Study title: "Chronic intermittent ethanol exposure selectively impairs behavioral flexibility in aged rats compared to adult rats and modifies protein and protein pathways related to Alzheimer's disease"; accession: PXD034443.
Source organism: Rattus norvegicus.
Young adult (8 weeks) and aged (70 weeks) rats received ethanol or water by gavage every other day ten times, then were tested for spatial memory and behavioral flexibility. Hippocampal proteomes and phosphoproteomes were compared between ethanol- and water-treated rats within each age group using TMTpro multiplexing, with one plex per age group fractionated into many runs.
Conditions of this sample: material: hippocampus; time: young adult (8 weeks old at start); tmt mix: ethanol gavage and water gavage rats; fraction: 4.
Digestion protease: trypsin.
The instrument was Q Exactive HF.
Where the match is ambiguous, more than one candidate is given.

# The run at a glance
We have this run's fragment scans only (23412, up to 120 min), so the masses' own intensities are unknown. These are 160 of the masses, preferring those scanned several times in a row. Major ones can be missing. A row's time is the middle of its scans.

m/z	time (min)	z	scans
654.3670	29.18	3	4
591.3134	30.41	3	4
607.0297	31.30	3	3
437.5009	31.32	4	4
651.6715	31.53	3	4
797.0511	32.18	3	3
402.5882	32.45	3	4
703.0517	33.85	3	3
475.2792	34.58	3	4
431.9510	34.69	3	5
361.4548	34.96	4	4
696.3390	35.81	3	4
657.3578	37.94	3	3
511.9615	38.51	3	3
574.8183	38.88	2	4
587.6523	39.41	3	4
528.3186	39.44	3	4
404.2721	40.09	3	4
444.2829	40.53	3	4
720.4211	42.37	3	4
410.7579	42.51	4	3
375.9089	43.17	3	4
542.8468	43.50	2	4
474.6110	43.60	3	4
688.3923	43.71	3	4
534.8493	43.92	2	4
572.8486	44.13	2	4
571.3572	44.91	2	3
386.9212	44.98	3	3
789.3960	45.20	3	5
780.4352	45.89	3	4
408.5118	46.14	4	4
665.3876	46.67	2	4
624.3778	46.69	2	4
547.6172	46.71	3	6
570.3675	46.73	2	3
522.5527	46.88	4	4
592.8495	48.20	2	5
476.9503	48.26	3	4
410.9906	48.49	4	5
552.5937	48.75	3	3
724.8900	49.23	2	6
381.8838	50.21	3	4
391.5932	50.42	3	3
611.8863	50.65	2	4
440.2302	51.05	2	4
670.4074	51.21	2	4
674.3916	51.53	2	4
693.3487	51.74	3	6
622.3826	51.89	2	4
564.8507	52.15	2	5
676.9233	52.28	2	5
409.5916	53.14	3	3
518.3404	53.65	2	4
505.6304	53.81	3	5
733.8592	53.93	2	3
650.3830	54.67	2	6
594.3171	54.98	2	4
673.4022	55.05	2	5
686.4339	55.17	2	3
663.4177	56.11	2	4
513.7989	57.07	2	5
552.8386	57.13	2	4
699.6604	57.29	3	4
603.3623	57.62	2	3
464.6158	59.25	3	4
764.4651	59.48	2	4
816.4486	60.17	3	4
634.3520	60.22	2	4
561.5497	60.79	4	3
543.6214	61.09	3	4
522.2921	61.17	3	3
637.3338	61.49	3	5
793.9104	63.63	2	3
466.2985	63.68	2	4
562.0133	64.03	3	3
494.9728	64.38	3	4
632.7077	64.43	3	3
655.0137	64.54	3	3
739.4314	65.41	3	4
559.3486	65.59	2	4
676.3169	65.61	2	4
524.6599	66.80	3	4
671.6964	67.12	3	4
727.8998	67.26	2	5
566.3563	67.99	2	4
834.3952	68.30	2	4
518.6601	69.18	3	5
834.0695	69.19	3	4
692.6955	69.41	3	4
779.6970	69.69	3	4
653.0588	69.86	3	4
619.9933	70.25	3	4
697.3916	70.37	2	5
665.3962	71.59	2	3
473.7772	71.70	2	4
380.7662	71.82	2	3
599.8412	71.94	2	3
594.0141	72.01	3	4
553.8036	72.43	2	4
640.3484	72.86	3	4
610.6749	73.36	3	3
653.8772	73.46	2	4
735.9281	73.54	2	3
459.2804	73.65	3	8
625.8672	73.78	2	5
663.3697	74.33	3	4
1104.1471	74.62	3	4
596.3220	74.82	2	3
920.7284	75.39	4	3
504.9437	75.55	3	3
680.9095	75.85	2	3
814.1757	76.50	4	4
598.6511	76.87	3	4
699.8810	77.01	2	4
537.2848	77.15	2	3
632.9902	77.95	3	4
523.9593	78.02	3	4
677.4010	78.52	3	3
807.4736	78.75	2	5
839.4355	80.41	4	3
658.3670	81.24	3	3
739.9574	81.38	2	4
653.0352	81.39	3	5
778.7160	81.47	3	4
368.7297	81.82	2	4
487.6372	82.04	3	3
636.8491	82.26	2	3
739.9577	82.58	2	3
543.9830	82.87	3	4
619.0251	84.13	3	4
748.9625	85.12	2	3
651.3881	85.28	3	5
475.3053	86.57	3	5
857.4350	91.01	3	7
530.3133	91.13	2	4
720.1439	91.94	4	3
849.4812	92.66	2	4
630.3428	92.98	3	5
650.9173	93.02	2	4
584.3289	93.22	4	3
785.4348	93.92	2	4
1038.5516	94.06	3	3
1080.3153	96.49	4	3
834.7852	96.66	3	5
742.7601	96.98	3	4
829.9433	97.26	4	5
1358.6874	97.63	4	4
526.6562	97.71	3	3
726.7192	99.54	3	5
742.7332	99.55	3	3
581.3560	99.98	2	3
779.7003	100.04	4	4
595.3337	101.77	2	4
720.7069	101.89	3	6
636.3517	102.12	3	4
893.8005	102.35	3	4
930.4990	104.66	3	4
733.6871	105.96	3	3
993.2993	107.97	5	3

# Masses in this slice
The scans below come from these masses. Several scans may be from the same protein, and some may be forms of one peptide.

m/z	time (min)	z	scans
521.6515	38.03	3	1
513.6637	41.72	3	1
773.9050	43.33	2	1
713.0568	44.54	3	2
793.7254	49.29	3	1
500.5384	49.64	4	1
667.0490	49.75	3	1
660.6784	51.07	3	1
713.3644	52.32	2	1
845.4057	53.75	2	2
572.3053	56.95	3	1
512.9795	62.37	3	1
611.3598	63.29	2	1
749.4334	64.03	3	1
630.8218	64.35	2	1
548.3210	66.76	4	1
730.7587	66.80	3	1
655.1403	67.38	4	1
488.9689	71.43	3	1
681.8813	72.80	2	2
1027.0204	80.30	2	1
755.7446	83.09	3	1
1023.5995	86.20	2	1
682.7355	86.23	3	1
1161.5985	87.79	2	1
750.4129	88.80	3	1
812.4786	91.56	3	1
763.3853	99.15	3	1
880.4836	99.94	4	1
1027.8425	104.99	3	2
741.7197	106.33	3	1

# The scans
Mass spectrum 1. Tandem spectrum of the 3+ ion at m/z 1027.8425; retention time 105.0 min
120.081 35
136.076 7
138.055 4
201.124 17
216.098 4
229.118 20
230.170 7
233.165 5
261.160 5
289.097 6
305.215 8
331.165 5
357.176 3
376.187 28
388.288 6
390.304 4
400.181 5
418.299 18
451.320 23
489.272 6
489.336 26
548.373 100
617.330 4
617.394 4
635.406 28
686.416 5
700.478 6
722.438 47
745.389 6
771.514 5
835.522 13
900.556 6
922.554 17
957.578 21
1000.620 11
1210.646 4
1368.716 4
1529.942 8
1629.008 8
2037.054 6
Matched peaks:
451.320 → y1
548.373 → y2
635.406 → y3
722.438 → y4
835.522 → y5
922.554 → y6
1210.646 → y8
1368.716 → y10
229.118 → b2
376.187 → b3
489.272 → b4
617.330 → b5
745.389 → b7
617.394 → y3-H2O
201.124 → a2
216.098 → SQ internal
233.165 → LF-CO internal
261.160 → LF internal
289.097 → C[Carbamidomethyl]Q internal
120.081 → immonium F
136.076 → immonium Y
305.215 → tag ion
Putative peptide: DLFLQGAYDTISQNFGTC[Carbamidomethyl]QSLSSPK[TMTpro] (near certain)
From: Dipeptidyl peptidase 2 (Dpp7, Q9EPB1)

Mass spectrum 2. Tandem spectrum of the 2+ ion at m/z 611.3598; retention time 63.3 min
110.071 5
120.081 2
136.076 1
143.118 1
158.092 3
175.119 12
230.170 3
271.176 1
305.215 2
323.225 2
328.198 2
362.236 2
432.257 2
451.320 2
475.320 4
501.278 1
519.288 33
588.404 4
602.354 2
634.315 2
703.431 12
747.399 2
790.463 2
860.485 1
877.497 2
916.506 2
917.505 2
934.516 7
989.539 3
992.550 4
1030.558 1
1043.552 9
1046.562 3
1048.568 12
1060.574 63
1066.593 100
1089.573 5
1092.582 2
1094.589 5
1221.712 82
Matched peaks:
175.119 → y1
432.257 → y4
519.288 → y5
634.315 → y6
747.399 → y7
860.485 → y8
362.236 → b1
475.320 → b2
588.404 → b3
703.431 → b4
790.463 → b5
877.497 → b6
934.516 → b7
158.092 → y1-NH3
271.176 → y2-NH3
328.198 → y3-NH3
501.278 → y5-H2O
916.506 → b7-H2O
602.354 → precursor-H2O²⁺
1221.712 → precursor
305.215 → tag ion
Putative peptide: [TMTpro]-GLIDSSGLR (near certain)
From: Monooxygenase, DBH-like 1 (Moxd1, A0ABK0LIP5)

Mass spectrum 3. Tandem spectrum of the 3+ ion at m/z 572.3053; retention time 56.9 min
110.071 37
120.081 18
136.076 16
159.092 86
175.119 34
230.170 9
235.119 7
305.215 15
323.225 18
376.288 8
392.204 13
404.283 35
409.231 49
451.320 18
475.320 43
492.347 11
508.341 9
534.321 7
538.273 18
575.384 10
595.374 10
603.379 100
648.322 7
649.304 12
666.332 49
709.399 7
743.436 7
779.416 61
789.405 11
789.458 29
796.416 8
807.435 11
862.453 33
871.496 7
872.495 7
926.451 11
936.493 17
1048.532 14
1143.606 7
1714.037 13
Matched peaks:
175.119 → y1
409.231 → y3
538.273 → y4
666.332 → y5
779.416 → y6
926.451 → y7
404.283 → b1
475.320 → b2
603.379 → b3
789.458 → b4
936.493 → b5
392.204 → y3-NH3
648.322 → y5-H2O
649.304 → y5-NH3
862.453 → y7-CH4SO
1048.532 → y8-CH4SO
872.495 → b5-CH4SO
376.288 → a1
575.384 → a3
235.119 → PH internal
110.071 → immonium H
159.092 → immonium W
305.215 → tag ion
Putative peptide: [TMTpro]-VAQWM[Oxidation]IQEPHR (near certain)
From: Adenosine kinase (Adk, Q64640)

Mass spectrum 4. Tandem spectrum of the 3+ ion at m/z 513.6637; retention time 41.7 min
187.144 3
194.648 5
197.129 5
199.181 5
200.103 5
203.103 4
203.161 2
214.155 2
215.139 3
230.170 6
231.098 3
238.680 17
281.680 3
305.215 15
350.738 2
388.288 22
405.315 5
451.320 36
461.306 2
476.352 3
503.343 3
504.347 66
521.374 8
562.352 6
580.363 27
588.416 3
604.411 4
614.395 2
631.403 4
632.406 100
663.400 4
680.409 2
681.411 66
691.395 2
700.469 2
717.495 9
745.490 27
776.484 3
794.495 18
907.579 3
Matched peaks:
451.320 → y1
580.363 → y2
681.411 → y3
794.495 → y4
907.579 → y5
504.347 → b2
632.406 → b3
745.490 → b4
562.352 → y2-H2O
281.680 → y2-H2O²⁺
663.400 → y3-H2O
776.484 → y4-H2O
614.395 → b3-H2O
405.315 → a1
476.352 → a2
604.411 → a3
717.495 → a4
187.144 → IT-CO internal
197.129 → IT-H2O internal
200.103 → AQ internal
203.103 → TE-CO internal
215.139 → IT internal
231.098 → TE internal
305.215 → tag ion
Putative peptide: K[TMTpro]AQIITEK[TMTpro] (very likely)
From: Reticulon-4 (Rtn4, Q9JK11)

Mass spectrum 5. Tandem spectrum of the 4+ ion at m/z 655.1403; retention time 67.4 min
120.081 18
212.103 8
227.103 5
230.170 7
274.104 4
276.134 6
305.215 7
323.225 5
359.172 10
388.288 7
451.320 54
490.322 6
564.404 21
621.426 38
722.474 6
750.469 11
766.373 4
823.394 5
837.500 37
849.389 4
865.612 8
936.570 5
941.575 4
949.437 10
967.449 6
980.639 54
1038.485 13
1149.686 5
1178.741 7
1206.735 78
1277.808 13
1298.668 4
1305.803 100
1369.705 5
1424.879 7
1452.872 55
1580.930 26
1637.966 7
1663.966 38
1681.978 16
Matched peaks:
451.320 → y1
564.404 → y2
621.426 → y3
750.469 → y4
837.500 → y5
936.570 → y6
865.612 → b2
980.639 → b3
1206.735 → b5
1305.803 → b6
1452.872 → b7
1580.930 → b8
1681.978 → b9
1663.966 → b9-H2O
1178.741 → a5
1277.808 → a6
1424.879 → a7
227.103 → PE internal
274.104 → SEG internal
276.134 → FQ internal
120.081 → immonium F
305.215 → tag ion
Putative peptide: K[TMTpro]K[TMTpro]DPEVFQTVSEGLK[TMTpro] (near certain)
From: EH domain-containing protein 3 (Ehd3, Q8R491)

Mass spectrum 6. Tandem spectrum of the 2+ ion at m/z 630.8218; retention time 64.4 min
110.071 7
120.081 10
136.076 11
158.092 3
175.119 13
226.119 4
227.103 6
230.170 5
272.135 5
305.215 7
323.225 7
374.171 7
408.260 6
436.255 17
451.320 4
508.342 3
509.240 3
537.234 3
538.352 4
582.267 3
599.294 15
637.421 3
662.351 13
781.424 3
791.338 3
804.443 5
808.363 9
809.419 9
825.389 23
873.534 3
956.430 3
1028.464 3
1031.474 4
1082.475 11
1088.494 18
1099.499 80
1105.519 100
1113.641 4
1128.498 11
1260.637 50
Matched peaks:
175.119 → y1
599.294 → y4
825.389 → y6
436.255 → b1
662.351 → b3
809.419 → b4
158.092 → y1-NH3
272.135 → y2-NH3
582.267 → y4-NH3
808.363 → y6-NH3
408.260 → a1
781.424 → a4
1260.637 → precursor
374.171 → PEF internal
537.234 → PEFY internal
120.081 → immonium F
136.076 → immonium Y
305.215 → tag ion
Putative peptide: [TMTpro]-MPEFYNR (near certain)
From: Argininosuccinate synthase (Ass1, P09034)

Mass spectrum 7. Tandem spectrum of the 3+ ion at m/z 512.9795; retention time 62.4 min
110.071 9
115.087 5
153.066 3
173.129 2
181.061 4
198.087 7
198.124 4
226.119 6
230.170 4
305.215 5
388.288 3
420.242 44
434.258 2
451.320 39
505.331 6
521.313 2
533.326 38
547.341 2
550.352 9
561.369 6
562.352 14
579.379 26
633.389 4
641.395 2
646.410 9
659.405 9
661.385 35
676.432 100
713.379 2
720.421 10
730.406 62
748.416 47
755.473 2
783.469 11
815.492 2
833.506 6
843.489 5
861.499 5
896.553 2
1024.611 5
Matched peaks:
451.320 → y1
579.379 → y2
676.432 → y3
420.242 → b1
533.326 → b2
661.385 → b3
748.416 → b4
861.499 → b5
561.369 → y2-H2O
562.352 → y2-NH3
659.405 → y3-NH3
730.406 → b4-H2O
843.489 → b5-H2O
505.331 → a2
633.389 → a3
720.421 → a4
833.506 → a5
198.124 → PQ-CO internal
226.119 → PQ internal
305.215 → tag ion
Putative peptide: [TMTpro]-DIQSLPQK[TMTpro] (near certain)
From: a variant or close relative of EH domain-containing protein 3 (Ehd3, Q8R491)

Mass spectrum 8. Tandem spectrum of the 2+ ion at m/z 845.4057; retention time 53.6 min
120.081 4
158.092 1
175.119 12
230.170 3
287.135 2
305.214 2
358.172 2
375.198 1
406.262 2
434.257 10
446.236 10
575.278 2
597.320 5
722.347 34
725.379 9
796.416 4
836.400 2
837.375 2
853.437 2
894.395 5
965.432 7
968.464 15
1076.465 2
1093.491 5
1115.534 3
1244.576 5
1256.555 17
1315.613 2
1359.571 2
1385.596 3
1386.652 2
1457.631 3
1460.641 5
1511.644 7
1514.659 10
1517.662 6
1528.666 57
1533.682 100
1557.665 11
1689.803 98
Matched peaks:
175.119 → y1
375.198 → y3
446.236 → y4
575.278 → y5
722.347 → y6
837.375 → y7
894.395 → y8
965.432 → y9
1093.491 → y10
1256.555 → y11
434.257 → b1
597.320 → b2
725.379 → b3
796.416 → b4
853.437 → b5
968.464 → b6
1115.534 → b7
1244.576 → b8
1315.613 → b9
1386.652 → b10
158.092 → y1-NH3
287.135 → y2-NH3
358.172 → y3-NH3
1076.465 → y10-NH3
406.262 → a1
836.400 → precursor-H2O²⁺
1689.803 → precursor
120.081 → immonium F
305.214 → tag ion
Putative peptide: [TMTpro]-EYQAGDFEAAER (near certain)
From: UDP-N-acetylglucosamine--peptide N-acetylglucosaminyltransferase 110 kDa subunit (Ogt, P56558)

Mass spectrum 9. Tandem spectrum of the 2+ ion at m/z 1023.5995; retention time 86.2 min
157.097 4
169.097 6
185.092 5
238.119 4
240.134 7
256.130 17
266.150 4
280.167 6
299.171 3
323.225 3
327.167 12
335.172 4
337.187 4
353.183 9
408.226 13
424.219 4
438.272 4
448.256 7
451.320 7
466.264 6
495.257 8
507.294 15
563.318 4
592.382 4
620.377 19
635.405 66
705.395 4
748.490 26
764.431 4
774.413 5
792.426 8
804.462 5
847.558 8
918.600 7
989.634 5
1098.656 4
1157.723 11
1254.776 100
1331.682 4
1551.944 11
Matched peaks:
451.320 → y1
635.405 → y3
748.490 → y4
847.558 → y5
918.600 → y6
989.634 → y7
1157.723 → y9
1254.776 → y10
1551.944 → y13
185.092 → b2
256.130 → b3
327.167 → b4
424.219 → b5
495.257 → b6
792.426 → b9
238.119 → b3-H2O
774.413 → b9-H2O
157.097 → a2
299.171 → a4
764.431 → a9
169.097 → PA internal
240.134 → PAA internal
266.150 → PAP internal
337.187 → PAAP internal
353.183 → PAPS internal
408.226 → PAAPA internal
466.264 → PAPSL internal
507.294 → PPAAAV internal
563.318 → PAPSLP internal
Putative peptide: SPAAPAPSLPPAAAVLPSK[TMTpro] (near certain)
From: Reticulon-4 (Rtn4, Q9JK11)

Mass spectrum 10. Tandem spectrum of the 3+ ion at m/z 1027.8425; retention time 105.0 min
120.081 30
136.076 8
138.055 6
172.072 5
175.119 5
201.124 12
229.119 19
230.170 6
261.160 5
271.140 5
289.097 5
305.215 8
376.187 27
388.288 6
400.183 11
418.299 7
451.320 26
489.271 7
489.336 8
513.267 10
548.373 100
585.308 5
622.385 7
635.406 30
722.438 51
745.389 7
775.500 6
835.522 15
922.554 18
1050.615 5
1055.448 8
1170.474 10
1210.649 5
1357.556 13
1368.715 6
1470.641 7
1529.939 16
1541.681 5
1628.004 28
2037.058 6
The same precursor as scan 1 and at about the same time. Shared peaks include scan 1's y1, y2, y3, y4, y5, y6, y8 and y10.
Matched peaks:
451.320 → y1
548.373 → y2
635.406 → y3
722.438 → y4
835.522 → y5
922.554 → y6
1050.615 → y7
1210.649 → y8
1368.715 → y10
229.119 → b2
376.187 → b3
489.271 → b4
745.389 → b7
201.124 → a2
261.160 → LF internal
289.097 → C[Carbamidomethyl]Q internal
120.081 → immonium F
136.076 → immonium Y
305.215 → tag ion
Putative peptide: DLFLQGAYDTISQNFGTC[Carbamidomethyl]QSLSSPK[TMTpro] (near certain)
From: Dipeptidyl peptidase 2 (Dpp7, Q9EPB1)

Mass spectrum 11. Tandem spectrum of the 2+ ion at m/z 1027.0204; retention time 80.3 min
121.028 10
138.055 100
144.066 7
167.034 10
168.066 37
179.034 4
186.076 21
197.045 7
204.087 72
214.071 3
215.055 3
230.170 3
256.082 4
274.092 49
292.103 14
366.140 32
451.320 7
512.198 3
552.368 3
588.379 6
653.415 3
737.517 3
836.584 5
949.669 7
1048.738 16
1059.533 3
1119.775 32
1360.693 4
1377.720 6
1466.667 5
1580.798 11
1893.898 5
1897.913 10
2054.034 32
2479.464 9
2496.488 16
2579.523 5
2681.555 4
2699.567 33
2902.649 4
Matched peaks:
451.320 → y1
588.379 → y2
Putative peptide: [TMTpro]-GFC[Carbamidomethyl]FLEYEDHK[TMTpro] (toss-up)
From: Heterogeneous nuclear ribonucleoprotein Q (Hnrnpr, Q566E4), if the peptide is right

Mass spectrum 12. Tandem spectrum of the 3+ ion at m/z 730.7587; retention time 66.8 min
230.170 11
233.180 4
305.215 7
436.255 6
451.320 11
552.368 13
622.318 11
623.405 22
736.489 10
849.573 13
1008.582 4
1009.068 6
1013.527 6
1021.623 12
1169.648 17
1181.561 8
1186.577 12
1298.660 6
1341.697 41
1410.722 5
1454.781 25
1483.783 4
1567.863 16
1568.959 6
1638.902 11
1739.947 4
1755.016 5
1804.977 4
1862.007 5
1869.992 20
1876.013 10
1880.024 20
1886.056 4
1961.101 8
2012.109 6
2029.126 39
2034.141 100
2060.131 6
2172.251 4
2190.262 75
Matched peaks:
451.320 → y1
552.368 → y2
623.405 → y3
736.489 → y4
849.573 → y5
1021.623 → y7
1568.959 → y9
1755.016 → y11
436.255 → b1
622.318 → b3
1169.648 → b5
1341.697 → b7
1454.781 → b8
1567.863 → b9
1638.902 → b10
1739.947 → b11
2190.262 → precursor
305.215 → tag ion
Putative peptide: [TMTpro]-MADK[TMTpro]DGDLIATK[TMTpro] (near certain)
From: Calumenin (Calu, A6IEC6)

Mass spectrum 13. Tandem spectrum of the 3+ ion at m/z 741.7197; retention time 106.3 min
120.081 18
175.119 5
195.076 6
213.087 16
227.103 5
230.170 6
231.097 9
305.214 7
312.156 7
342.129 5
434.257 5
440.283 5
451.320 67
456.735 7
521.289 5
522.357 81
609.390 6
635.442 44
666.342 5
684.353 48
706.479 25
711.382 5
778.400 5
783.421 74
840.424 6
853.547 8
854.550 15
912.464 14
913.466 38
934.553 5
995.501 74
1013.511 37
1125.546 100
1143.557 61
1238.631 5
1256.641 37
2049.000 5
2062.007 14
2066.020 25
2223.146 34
Matched peaks:
175.119 → y1
711.382 → b3
840.424 → b4
778.400 → y6-NH3
120.081 → immonium F
305.214 → tag ion
Putative peptide: [TMTpro]-FMQELTEMLGFRPYR as its M+1 isotope (toss-up)
From: Sodium-dependent neutral amino acid transporter SLC6A17 (Slc6a17, P31662), if the peptide is right

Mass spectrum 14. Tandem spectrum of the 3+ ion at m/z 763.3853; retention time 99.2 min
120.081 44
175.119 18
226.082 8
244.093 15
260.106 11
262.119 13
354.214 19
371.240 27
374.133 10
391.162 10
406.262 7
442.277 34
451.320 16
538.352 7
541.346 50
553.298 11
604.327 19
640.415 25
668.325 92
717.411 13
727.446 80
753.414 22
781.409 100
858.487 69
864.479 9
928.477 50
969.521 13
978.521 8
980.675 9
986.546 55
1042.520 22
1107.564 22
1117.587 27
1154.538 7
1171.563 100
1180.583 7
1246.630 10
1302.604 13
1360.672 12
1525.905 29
Matched peaks:
175.119 → y1
371.240 → y3
442.277 → y4
541.346 → y5
640.415 → y6
727.446 → y7
858.487 → y8
986.546 → y9
1117.587 → y10
1246.630 → y11
1360.672 → y12
406.262 → b1
553.298 → b2
668.325 → b3
781.409 → b4
928.477 → b5
1042.520 → b6
1171.563 → b7
1302.604 → b8
354.214 → y3-NH3
969.521 → y9-NH3
604.327 → b3-CH4SO
717.411 → b4-CH4SO
864.479 → b5-CH4SO
978.521 → b6-CH4SO
1107.564 → b7-CH4SO
1154.538 → b7-NH3
753.414 → a4
226.082 → NE-H2O internal
244.093 → NE internal
260.106 → MQ internal
262.119 → FN internal
391.162 → FNE internal
120.081 → immonium F
Putative peptide: [TMTpro]-TM[Oxidation]DIFNEMQMSVVAPVR (near certain)
From: Reticulon-4 (Rtn4, Q9JK11)

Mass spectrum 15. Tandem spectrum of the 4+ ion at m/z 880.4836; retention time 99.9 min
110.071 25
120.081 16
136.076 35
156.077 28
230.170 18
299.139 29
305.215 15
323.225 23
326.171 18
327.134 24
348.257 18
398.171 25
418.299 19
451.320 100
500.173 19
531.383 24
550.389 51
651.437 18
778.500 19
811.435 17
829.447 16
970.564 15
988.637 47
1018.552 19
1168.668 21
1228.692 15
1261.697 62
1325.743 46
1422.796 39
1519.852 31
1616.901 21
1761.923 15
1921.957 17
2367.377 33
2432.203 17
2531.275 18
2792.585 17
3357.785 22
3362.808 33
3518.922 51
Matched peaks:
156.077 → y1
500.173 → y5
418.299 → b1
531.383 → b2
2367.377 → b12
3518.922 → precursor
110.071 → immonium H
305.215 → tag ion
Putative peptide: [TMTpro]-LLPDWK[TMTpro]DVEETK[TMTpro]PELSLLGDGDH (toss-up); [TMTpro]-LLGSNSSRM[Oxidation]YFTQTLLPGLAGPSGEAVK[TMTpro] (long shot)
Different peptides fit this precursor.
From: Isoamyl acetate-hydrolyzing esterase 1 homolog (Iah1, Q711G3), if the peptide is right

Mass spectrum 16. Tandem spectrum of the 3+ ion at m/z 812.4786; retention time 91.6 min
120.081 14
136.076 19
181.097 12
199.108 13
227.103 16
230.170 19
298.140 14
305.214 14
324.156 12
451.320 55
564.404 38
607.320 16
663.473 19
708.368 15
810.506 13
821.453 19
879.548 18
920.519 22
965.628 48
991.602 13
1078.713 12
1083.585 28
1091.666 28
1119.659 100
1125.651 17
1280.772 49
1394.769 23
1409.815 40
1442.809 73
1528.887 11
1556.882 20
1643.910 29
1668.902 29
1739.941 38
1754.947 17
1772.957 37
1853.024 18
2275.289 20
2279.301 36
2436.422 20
Matched peaks:
451.320 → y1
564.404 → y2
663.473 → y3
879.548 → y5
965.628 → b3
1078.713 → b4
1280.772 → b6
1409.815 → b7
1556.882 → b8
1643.910 → b9
1772.957 → b10
1754.947 → b10-H2O
1528.887 → a8
120.081 → immonium F
305.214 → tag ion
Putative peptide: [TMTpro]-K[TMTpro]LDISDEFSEVIK[TMTpro] (near certain)
From: EH domain-containing protein 3 (Ehd3, Q8R491) (or a close relative)

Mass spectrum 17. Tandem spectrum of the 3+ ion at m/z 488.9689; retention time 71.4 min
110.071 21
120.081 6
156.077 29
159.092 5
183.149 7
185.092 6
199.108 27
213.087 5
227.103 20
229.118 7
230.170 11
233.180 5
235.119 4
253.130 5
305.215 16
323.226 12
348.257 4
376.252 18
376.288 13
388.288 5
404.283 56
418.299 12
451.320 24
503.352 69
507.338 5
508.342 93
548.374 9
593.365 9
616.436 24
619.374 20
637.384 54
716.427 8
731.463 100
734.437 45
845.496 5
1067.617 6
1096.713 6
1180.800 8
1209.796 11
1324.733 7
Matched peaks:
451.320 → y1
508.342 → y2
637.384 → y3
734.437 → y4
404.283 → b1
503.352 → b2
616.436 → b3
731.463 → b4
619.374 → y3-H2O
716.427 → y4-H2O
376.288 → a1
185.092 → DP-CO internal
199.108 → PE-CO internal
213.087 → DP internal
227.103 → PE internal
229.118 → LD internal
305.215 → tag ion
Putative peptide: [TMTpro]-VVLDPEGK[TMTpro] (near certain)
From: Monooxygenase, DBH-like 1 (Moxd1, A0ABK0LIP5)

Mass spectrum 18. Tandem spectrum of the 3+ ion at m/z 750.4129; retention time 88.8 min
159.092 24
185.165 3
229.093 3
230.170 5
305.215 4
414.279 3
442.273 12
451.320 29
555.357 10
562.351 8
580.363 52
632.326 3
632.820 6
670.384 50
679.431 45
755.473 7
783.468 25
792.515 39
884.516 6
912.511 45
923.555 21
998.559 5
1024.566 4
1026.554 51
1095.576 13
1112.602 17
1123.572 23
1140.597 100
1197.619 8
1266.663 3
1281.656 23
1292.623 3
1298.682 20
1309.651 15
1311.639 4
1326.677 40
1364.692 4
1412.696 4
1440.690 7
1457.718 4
Matched peaks:
451.320 → y1
580.363 → y2
679.431 → y3
792.515 → y4
923.555 → y5
442.273 → b1
555.357 → b2
670.384 → b3
783.468 → b4
912.511 → b5
1026.554 → b6
1140.597 → b7
1326.677 → b8
1457.718 → b9
562.351 → y2-H2O
1123.572 → b7-NH3
1309.651 → b8-NH3
1440.690 → b9-NH3
414.279 → a1
755.473 → a4
884.516 → a5
998.559 → a6
1112.602 → a7
1298.682 → a8
229.093 → NN internal
159.092 → immonium W
305.215 → tag ion
Putative peptide: [TMTpro]-HLDLENNWMLVEK[TMTpro] (near certain)
From: Adenosine kinase (Adk, Q64640)

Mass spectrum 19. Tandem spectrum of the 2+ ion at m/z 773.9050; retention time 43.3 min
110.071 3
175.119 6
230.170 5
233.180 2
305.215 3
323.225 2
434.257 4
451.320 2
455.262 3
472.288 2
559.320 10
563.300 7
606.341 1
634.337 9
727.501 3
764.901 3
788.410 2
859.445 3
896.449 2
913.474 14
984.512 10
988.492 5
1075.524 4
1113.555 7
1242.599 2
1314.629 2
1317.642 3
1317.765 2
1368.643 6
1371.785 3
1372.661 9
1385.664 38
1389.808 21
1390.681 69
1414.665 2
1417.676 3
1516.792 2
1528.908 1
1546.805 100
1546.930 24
Matched peaks:
175.119 → y1
472.288 → y4
559.320 → y5
913.474 → y9
984.512 → y10
1113.555 → y11
434.257 → b1
563.300 → b2
634.337 → b3
788.410 → b5
859.445 → b6
988.492 → b7
1075.524 → b8
455.262 → y4-NH3
896.449 → y9-NH3
606.341 → a3
764.901 → precursor-H2O²⁺
1546.805 → precursor
305.215 → tag ion
Putative peptide: [TMTpro]-EEAPGAESPSLR (near certain)
From: Transmembrane and ubiquitin-like domain-containing protein 1 (Tmub1, Q53AQ4)

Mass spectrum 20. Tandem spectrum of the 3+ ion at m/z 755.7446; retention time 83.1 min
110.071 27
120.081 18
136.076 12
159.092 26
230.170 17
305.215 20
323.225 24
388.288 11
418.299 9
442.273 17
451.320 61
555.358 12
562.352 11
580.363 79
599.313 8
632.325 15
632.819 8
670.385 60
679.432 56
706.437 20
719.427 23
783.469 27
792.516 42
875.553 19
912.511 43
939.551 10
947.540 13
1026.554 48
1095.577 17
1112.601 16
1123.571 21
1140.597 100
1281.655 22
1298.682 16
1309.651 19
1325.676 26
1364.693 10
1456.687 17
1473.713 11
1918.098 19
Compared with scan 18, the neutral mass is about 16.00 Da heavier. Shared peaks include that scan's b4, b5, b6, b7, y1, y2, y3 and y4. Moved by the same mass: scan 18's b9 to 1473.713, y5 to 939.551.
Matched peaks:
451.320 → y1
580.363 → y2
679.432 → y3
792.516 → y4
939.551 → y5
442.273 → b1
555.358 → b2
670.385 → b3
783.469 → b4
912.511 → b5
1026.554 → b6
1140.597 → b7
1473.713 → b9
562.352 → y2-H2O
875.553 → y5-CH4SO
1123.571 → b7-NH3
1309.651 → b8-NH3
1456.687 → b9-NH3
1112.601 → a7
110.071 → immonium H
159.092 → immonium W
305.215 → tag ion
Putative peptide: [TMTpro]-HLDLENNWM[Oxidation]LVEK[TMTpro] (near certain)
From: Adenosine kinase (Adk, Q64640)

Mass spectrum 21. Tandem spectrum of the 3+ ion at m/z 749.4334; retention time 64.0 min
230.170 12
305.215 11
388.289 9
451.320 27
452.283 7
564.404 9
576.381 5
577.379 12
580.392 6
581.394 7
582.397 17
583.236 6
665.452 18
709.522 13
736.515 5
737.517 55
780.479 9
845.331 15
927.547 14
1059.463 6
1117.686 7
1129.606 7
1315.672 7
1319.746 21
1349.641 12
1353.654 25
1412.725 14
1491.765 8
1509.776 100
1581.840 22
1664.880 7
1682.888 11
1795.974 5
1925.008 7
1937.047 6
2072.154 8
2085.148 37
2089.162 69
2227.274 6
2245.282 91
Matched peaks:
451.320 → y1
564.404 → y2
665.452 → y3
780.479 → y4
927.547 → y5
1129.606 → y7
1315.672 → y9
1412.725 → y10
1509.776 → y11
737.517 → b1
1117.686 → b5
1319.746 → b7
1581.840 → b9
1682.888 → b10
1795.974 → b11
1491.765 → y11-H2O
1664.880 → b10-H2O
709.522 → a1
583.236 → PPGESD internal
305.215 → tag ion
Putative peptide: [TMTpro]-K[TMTpro]PPGESDFDTIK[TMTpro] (near certain)
From: Microtubule-associated serine/threonine-protein kinase 1 (Mast1, Q810W7)

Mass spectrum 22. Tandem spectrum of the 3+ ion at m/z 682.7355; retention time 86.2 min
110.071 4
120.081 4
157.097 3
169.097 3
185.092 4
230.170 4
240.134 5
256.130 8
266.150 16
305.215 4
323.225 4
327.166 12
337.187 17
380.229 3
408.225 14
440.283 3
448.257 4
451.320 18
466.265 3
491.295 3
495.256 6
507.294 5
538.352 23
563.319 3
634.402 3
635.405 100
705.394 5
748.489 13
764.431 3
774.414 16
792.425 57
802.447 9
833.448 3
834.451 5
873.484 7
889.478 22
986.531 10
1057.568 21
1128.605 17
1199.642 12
The same neutral mass as scan 9, in a different charge state and at about the same time. The peaks in common include that scan's b2, b3, b4, b6, b9, y1, y3 and y4.
Matched peaks:
451.320 → y1
538.352 → y2
635.405 → y3
748.489 → y4
185.092 → b2
256.130 → b3
327.166 → b4
495.256 → b6
792.425 → b9
889.478 → b10
986.531 → b11
1057.568 → b12
1128.605 → b13
1199.642 → b14
774.414 → b9-H2O
157.097 → a2
764.431 → a9
169.097 → PA internal
240.134 → PAA internal
266.150 → PAP internal
337.187 → PAAP internal
408.225 → PAAPA internal
466.265 → PAPSL internal
507.294 → PPAAAV internal
563.319 → PAPSLP internal
305.215 → tag ion
Putative peptide: SPAAPAPSLPPAAAVLPSK[TMTpro] (near certain)
From: Reticulon-4 (Rtn4, Q9JK11)

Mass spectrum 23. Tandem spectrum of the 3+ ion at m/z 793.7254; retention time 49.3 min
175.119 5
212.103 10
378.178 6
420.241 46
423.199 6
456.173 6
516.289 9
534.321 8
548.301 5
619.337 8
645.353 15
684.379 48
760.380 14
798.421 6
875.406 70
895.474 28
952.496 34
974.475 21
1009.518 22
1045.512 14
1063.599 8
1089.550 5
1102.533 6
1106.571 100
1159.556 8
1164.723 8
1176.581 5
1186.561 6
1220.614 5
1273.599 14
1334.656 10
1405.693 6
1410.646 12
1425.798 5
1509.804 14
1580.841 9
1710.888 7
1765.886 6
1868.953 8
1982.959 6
Matched peaks:
175.119 → y1
516.289 → y5
684.379 → y7
798.421 → y8
895.474 → y9
952.496 → y10
1009.518 → y11
1106.571 → y12
1220.614 → y13
1334.656 → y15
1405.693 → y16
420.241 → b1
645.353 → b3
760.380 → b4
875.406 → b5
974.475 → b6
1045.512 → b7
1102.533 → b8
1159.556 → b9
1273.599 → b10
1089.550 → y12-NH3
1410.646 → b12-NH3
212.103 → NP internal
423.199 → PGGPN internal
456.173 → PQDD internal
Putative peptide: [TMTpro]-DPQDDVAGGNPGGPNPAAQAAR (near certain)
From: Nuclear receptor subfamily 2, group F, member 1 (Nr2f1, F2Z3S9)

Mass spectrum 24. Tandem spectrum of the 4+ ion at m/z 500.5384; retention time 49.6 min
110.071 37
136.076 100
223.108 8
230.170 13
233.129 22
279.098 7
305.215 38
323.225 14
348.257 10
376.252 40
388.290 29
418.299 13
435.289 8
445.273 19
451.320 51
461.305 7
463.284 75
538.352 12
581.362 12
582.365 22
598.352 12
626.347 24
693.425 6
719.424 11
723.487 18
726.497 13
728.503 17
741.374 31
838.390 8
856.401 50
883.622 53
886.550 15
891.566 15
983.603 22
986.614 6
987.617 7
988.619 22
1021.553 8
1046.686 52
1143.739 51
Matched peaks:
451.320 → y1
883.622 → y2
1046.686 → y3
1143.739 → y4
376.252 → b1
463.284 → b2
626.347 → b3
741.374 → b4
856.401 → b5
445.273 → b2-H2O
838.390 → b5-H2O
348.257 → a1
435.289 → a2
598.352 → a3
279.098 → YD internal
693.425 → PYK[TMTpro] internal
136.076 → immonium Y
305.215 → tag ion
Putative peptide: [TMTpro]-ASYDDPYK[TMTpro]K[TMTpro] (near certain)
From: RNA-binding protein 14 (Rbm14, M0R9Q1)

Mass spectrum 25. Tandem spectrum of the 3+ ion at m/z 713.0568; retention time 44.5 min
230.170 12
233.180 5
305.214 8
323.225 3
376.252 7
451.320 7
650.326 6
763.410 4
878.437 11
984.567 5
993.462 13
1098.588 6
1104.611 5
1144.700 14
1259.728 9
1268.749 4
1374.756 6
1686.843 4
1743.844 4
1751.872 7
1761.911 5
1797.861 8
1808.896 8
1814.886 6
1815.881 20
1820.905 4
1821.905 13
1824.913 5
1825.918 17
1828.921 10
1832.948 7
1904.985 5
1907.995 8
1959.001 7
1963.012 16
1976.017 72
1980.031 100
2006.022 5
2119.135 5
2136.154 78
Matched peaks:
451.320 → y1
1144.700 → y4
1259.728 → y5
1374.756 → y6
1761.911 → y9
376.252 → b1
650.326 → b3
763.410 → b4
878.437 → b5
993.462 → b6
1686.843 → b9
305.214 → tag ion
Putative peptide: [TMTpro]-AC[Carbamidomethyl]NLDDTC[Carbamidomethyl]K[TMTpro]K[TMTpro] (near certain)
From: GDNF family receptor alpha-1 (Gfra1, Q62997)

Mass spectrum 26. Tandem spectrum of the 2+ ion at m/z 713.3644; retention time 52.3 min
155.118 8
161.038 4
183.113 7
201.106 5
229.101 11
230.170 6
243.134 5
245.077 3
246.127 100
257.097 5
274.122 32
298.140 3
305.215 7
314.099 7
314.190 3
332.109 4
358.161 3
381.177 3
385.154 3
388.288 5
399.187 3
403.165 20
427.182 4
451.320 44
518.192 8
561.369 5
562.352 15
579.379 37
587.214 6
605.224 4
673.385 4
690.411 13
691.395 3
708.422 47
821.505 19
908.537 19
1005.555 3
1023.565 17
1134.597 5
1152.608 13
Matched peaks:
451.320 → y1
579.379 → y2
708.422 → y3
821.505 → y4
908.537 → y5
1023.565 → y6
1152.608 → y7
274.122 → b2
403.165 → b3
518.192 → b4
605.224 → b5
561.369 → y2-H2O
562.352 → y2-NH3
690.411 → y3-H2O
691.395 → y3-NH3
1005.555 → y6-H2O
1134.597 → y7-H2O
385.154 → b3-H2O
587.214 → b5-H2O
246.127 → a2
243.134 → LE internal
245.077 → ED internal
314.099 → EDS-H2O internal
332.109 → EDS internal
358.161 → LED internal
305.215 → tag ion
Putative peptide: C[Carbamidomethyl]LEDSLEQK[TMTpro] (near certain)
From: Reticulon-4 (Rtn4, Q9JK11)

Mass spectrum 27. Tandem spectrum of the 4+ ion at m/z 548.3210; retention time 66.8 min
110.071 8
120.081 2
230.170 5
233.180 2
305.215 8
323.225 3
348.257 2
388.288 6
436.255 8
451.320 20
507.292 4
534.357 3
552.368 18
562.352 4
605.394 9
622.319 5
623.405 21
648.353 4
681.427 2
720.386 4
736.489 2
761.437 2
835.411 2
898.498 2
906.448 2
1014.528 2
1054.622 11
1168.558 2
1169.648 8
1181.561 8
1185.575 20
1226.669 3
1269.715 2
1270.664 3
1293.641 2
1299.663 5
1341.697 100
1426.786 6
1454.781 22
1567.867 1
Same neutral mass as scan 12, at another charge and at about the same time. The peaks in common include scan 12's b5, b7, b8, b9, y1, y2, y3 and y4.
Matched peaks:
451.320 → y1
552.368 → y2
623.405 → y3
736.489 → y4
436.255 → b1
507.292 → b2
622.319 → b3
1054.622 → b4
1169.648 → b5
1226.669 → b6
1341.697 → b7
1454.781 → b8
1567.867 → b9
534.357 → y2-H2O
605.394 → y3-H2O
1426.786 → a8
720.386 → DK[TMTpro]DG internal
305.215 → tag ion
Putative peptide: [TMTpro]-MADK[TMTpro]DGDLIATK[TMTpro] (near certain)
From: Calumenin (Calu, A6IEC6)

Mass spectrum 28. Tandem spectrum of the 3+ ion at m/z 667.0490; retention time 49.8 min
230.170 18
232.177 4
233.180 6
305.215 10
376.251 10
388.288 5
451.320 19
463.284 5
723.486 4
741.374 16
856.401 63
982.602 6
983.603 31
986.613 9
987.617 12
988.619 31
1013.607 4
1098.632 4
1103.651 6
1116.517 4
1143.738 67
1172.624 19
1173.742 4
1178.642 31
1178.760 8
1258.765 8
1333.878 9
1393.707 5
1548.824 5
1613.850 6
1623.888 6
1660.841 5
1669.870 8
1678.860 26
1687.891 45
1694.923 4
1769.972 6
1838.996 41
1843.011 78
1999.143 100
The same neutral mass as scan 24, in a different charge state and at about the same time. Shared peaks include scan 24's b1, b2, b4, b5, y1 and y4.
Matched peaks:
451.320 → y1
1143.738 → y4
1258.765 → y5
1623.888 → y8
376.251 → b1
463.284 → b2
741.374 → b4
856.401 → b5
1116.517 → b7
1548.824 → b8
1999.143 → precursor
305.215 → tag ion
Putative peptide: [TMTpro]-ASYDDPYK[TMTpro]K[TMTpro] (near certain)
From: RNA-binding protein 14 (Rbm14, M0R9Q1)

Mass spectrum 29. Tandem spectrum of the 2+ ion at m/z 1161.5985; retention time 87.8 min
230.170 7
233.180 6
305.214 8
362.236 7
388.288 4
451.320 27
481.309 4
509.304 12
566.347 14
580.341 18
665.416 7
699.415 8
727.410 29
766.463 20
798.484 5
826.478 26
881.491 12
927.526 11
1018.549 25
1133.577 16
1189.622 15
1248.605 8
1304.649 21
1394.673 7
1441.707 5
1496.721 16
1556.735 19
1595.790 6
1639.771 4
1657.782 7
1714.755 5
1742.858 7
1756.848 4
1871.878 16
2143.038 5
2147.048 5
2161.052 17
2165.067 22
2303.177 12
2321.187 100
Matched peaks:
451.320 → y1
566.347 → y2
665.416 → y3
766.463 → y4
881.491 → y5
1018.549 → y6
1133.577 → y7
1248.605 → y8
1496.721 → y10
1595.790 → y11
1742.858 → y12
362.236 → b1
509.304 → b2
580.341 → b3
727.410 → b4
826.478 → b5
927.526 → b6
1189.622 → b8
1304.649 → b9
1441.707 → b10
1556.735 → b11
1657.782 → b12
1756.848 → b13
1871.878 → b14
1639.771 → b12-H2O
481.309 → a2
699.415 → a4
798.484 → a5
305.214 → tag ion
Putative peptide: [TMTpro]-GFAFVTFDDHDTVDK[TMTpro] (near certain)
From: Heterogeneous nuclear ribonucleoprotein A3 (Hnrnpa3, Q6URK4)

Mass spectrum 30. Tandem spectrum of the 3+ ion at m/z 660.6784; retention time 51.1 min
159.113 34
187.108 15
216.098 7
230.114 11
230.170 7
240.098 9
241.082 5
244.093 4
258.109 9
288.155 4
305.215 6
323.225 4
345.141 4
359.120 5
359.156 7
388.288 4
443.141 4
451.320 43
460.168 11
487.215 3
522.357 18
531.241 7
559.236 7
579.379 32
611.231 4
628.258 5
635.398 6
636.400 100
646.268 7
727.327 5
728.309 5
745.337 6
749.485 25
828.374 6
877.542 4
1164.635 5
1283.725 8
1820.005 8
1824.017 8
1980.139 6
Matched peaks:
451.320 → y1
522.357 → y2
579.379 → y3
636.400 → y4
749.485 → y5
877.542 → y6
187.108 → b2
288.155 → b3
531.241 → b5
646.268 → b6
745.337 → b7
628.258 → b6-H2O
727.327 → b7-H2O
728.309 → b7-NH3
828.374 → b8-H2O
159.113 → a2
216.098 → TN internal
230.114 → TQ internal
240.098 → QE-H2O internal
244.093 → NE internal
258.109 → QE internal
345.141 → TNE internal
359.120 → NED internal
359.156 → TQE internal
460.168 → TNED internal
487.215 → TQEQ internal
305.215 → tag ion
Putative peptide: SVTNEDVTQEQLGGAK[TMTpro] (near certain)
From: Propionyl-CoA carboxylase beta chain, mitochondrial (Pccb, P07633)

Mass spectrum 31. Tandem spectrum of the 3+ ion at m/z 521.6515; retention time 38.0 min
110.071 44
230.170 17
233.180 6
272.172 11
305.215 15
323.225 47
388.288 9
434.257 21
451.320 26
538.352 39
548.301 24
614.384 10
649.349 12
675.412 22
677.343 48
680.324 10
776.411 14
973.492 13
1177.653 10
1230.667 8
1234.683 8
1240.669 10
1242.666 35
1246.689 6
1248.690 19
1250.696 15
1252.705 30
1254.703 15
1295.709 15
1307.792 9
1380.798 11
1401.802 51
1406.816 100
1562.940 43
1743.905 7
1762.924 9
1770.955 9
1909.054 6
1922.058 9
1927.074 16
Matched peaks:
451.320 → y1
538.352 → y2
675.412 → y3
434.257 → b1
1562.940 → precursor
110.071 → immonium H
305.215 → tag ion
Putative peptide: [TMTpro]-EELVLHSK[TMTpro] (toss-up)
From: protein-tyrosine-phosphatase (Ptpn22, A0ABK0LXN3), if the peptide is right

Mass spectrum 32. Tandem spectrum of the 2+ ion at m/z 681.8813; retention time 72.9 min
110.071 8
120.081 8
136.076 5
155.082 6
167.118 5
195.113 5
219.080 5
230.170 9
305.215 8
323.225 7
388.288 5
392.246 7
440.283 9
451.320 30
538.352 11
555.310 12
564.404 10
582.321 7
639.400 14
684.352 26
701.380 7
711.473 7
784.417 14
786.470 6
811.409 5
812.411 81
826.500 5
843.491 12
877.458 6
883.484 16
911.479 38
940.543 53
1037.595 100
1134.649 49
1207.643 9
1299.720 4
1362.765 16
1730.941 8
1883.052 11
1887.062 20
Matched peaks: none
Putative peptide: no peptide assigned

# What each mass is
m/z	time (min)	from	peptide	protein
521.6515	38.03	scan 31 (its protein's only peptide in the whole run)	[TMTpro]-EELVLHSK[TMTpro] (uncertain)	Ptpn22, if the peptide is right (rests on one peptide)
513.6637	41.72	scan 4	K[TMTpro]AQIITEK[TMTpro]	Rtn4
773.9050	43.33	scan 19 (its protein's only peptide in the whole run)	[TMTpro]-EEAPGAESPSLR	Tmub1 (rests on one peptide)
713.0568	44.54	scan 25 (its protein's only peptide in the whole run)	[TMTpro]-AC[Carbamidomethyl]NLDDTC[Carbamidomethyl]K[TMTpro]K[TMTpro]	Gfra1 (rests on one peptide)
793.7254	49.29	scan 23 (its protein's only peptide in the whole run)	[TMTpro]-DPQDDVAGGNPGGPNPAAQAAR	Nr2f1 (rests on one peptide)
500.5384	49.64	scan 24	[TMTpro]-ASYDDPYK[TMTpro]K[TMTpro]	Rbm14
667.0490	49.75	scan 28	[TMTpro]-ASYDDPYK[TMTpro]K[TMTpro]	Rbm14
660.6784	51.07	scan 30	SVTNEDVTQEQLGGAK[TMTpro]	Pccb
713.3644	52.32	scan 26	C[Carbamidomethyl]LEDSLEQK[TMTpro]	Rtn4
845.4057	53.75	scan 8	[TMTpro]-EYQAGDFEAAER	Ogt
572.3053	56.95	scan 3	[TMTpro]-VAQWM[Oxidation]IQEPHR	Adk
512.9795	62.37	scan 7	[TMTpro]-DIQSLPQK[TMTpro]	a variant or close relative of Ehd3
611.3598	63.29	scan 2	[TMTpro]-GLIDSSGLR	Moxd1
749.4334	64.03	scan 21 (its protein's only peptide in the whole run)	[TMTpro]-K[TMTpro]PPGESDFDTIK[TMTpro]	Mast1 (rests on one peptide)
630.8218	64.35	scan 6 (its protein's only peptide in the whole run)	[TMTpro]-MPEFYNR	Ass1 (rests on one peptide)
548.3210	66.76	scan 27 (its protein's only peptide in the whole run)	[TMTpro]-MADK[TMTpro]DGDLIATK[TMTpro]	Calu (rests on one peptide)
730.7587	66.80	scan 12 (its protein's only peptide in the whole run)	[TMTpro]-MADK[TMTpro]DGDLIATK[TMTpro]	Calu (rests on one peptide)
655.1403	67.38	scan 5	K[TMTpro]K[TMTpro]DPEVFQTVSEGLK[TMTpro]	Ehd3
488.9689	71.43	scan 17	[TMTpro]-VVLDPEGK[TMTpro]	Moxd1
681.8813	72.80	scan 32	unknown	-
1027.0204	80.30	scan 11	[TMTpro]-GFC[Carbamidomethyl]FLEYEDHK[TMTpro] (uncertain)	Hnrnpr, if the peptide is right
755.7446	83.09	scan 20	[TMTpro]-HLDLENNWM[Oxidation]LVEK[TMTpro]	Adk
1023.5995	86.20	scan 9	SPAAPAPSLPPAAAVLPSK[TMTpro]	Rtn4
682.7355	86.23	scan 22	SPAAPAPSLPPAAAVLPSK[TMTpro]	Rtn4
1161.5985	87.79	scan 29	[TMTpro]-GFAFVTFDDHDTVDK[TMTpro]	Hnrnpa3
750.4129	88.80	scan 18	[TMTpro]-HLDLENNWMLVEK[TMTpro]	Adk
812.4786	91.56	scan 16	[TMTpro]-K[TMTpro]LDISDEFSEVIK[TMTpro]	Ehd3 (or a close relative)
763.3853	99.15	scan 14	[TMTpro]-TM[Oxidation]DIFNEMQMSVVAPVR	Rtn4
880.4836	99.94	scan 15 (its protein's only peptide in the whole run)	[TMTpro]-LLPDWK[TMTpro]DVEETK[TMTpro]PELSLLGDGDH (uncertain)	Iah1, if the peptide is right (rests on one peptide)
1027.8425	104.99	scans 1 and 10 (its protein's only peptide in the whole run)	DLFLQGAYDTISQNFGTC[Carbamidomethyl]QSLSSPK[TMTpro]	Dpp7 (rests on one peptide)
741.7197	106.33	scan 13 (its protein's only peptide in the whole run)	[TMTpro]-FMQELTEMLGFRPYR as its M+1 isotope (uncertain)	Slc6a17, if the peptide is right (rests on one peptide)

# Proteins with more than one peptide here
- Scans 2 and 17: 2 peptides of Monooxygenase, DBH-like 1 (Moxd1, A0ABK0LIP5). These scans cover residues 66-73 and 353-361 of its 650 residues.
- Scans 3, 18 and 20: 2 peptides of Adenosine kinase (Adk, Q64640). These scans cover residues 88-98 and 165-177 of its 361 residues.
- Scans 4, 9, 14, 22 and 26: 4 peptides of Reticulon-4 (Rtn4, Q9JK11). These scans cover residues 111-129, 347-363, 403-411 and 479-486 of its 1163 residues.
- Scans 5, 7 and 16: 3 peptides of EH domain-containing protein 3 (Ehd3, Q8R491) or of its close relatives.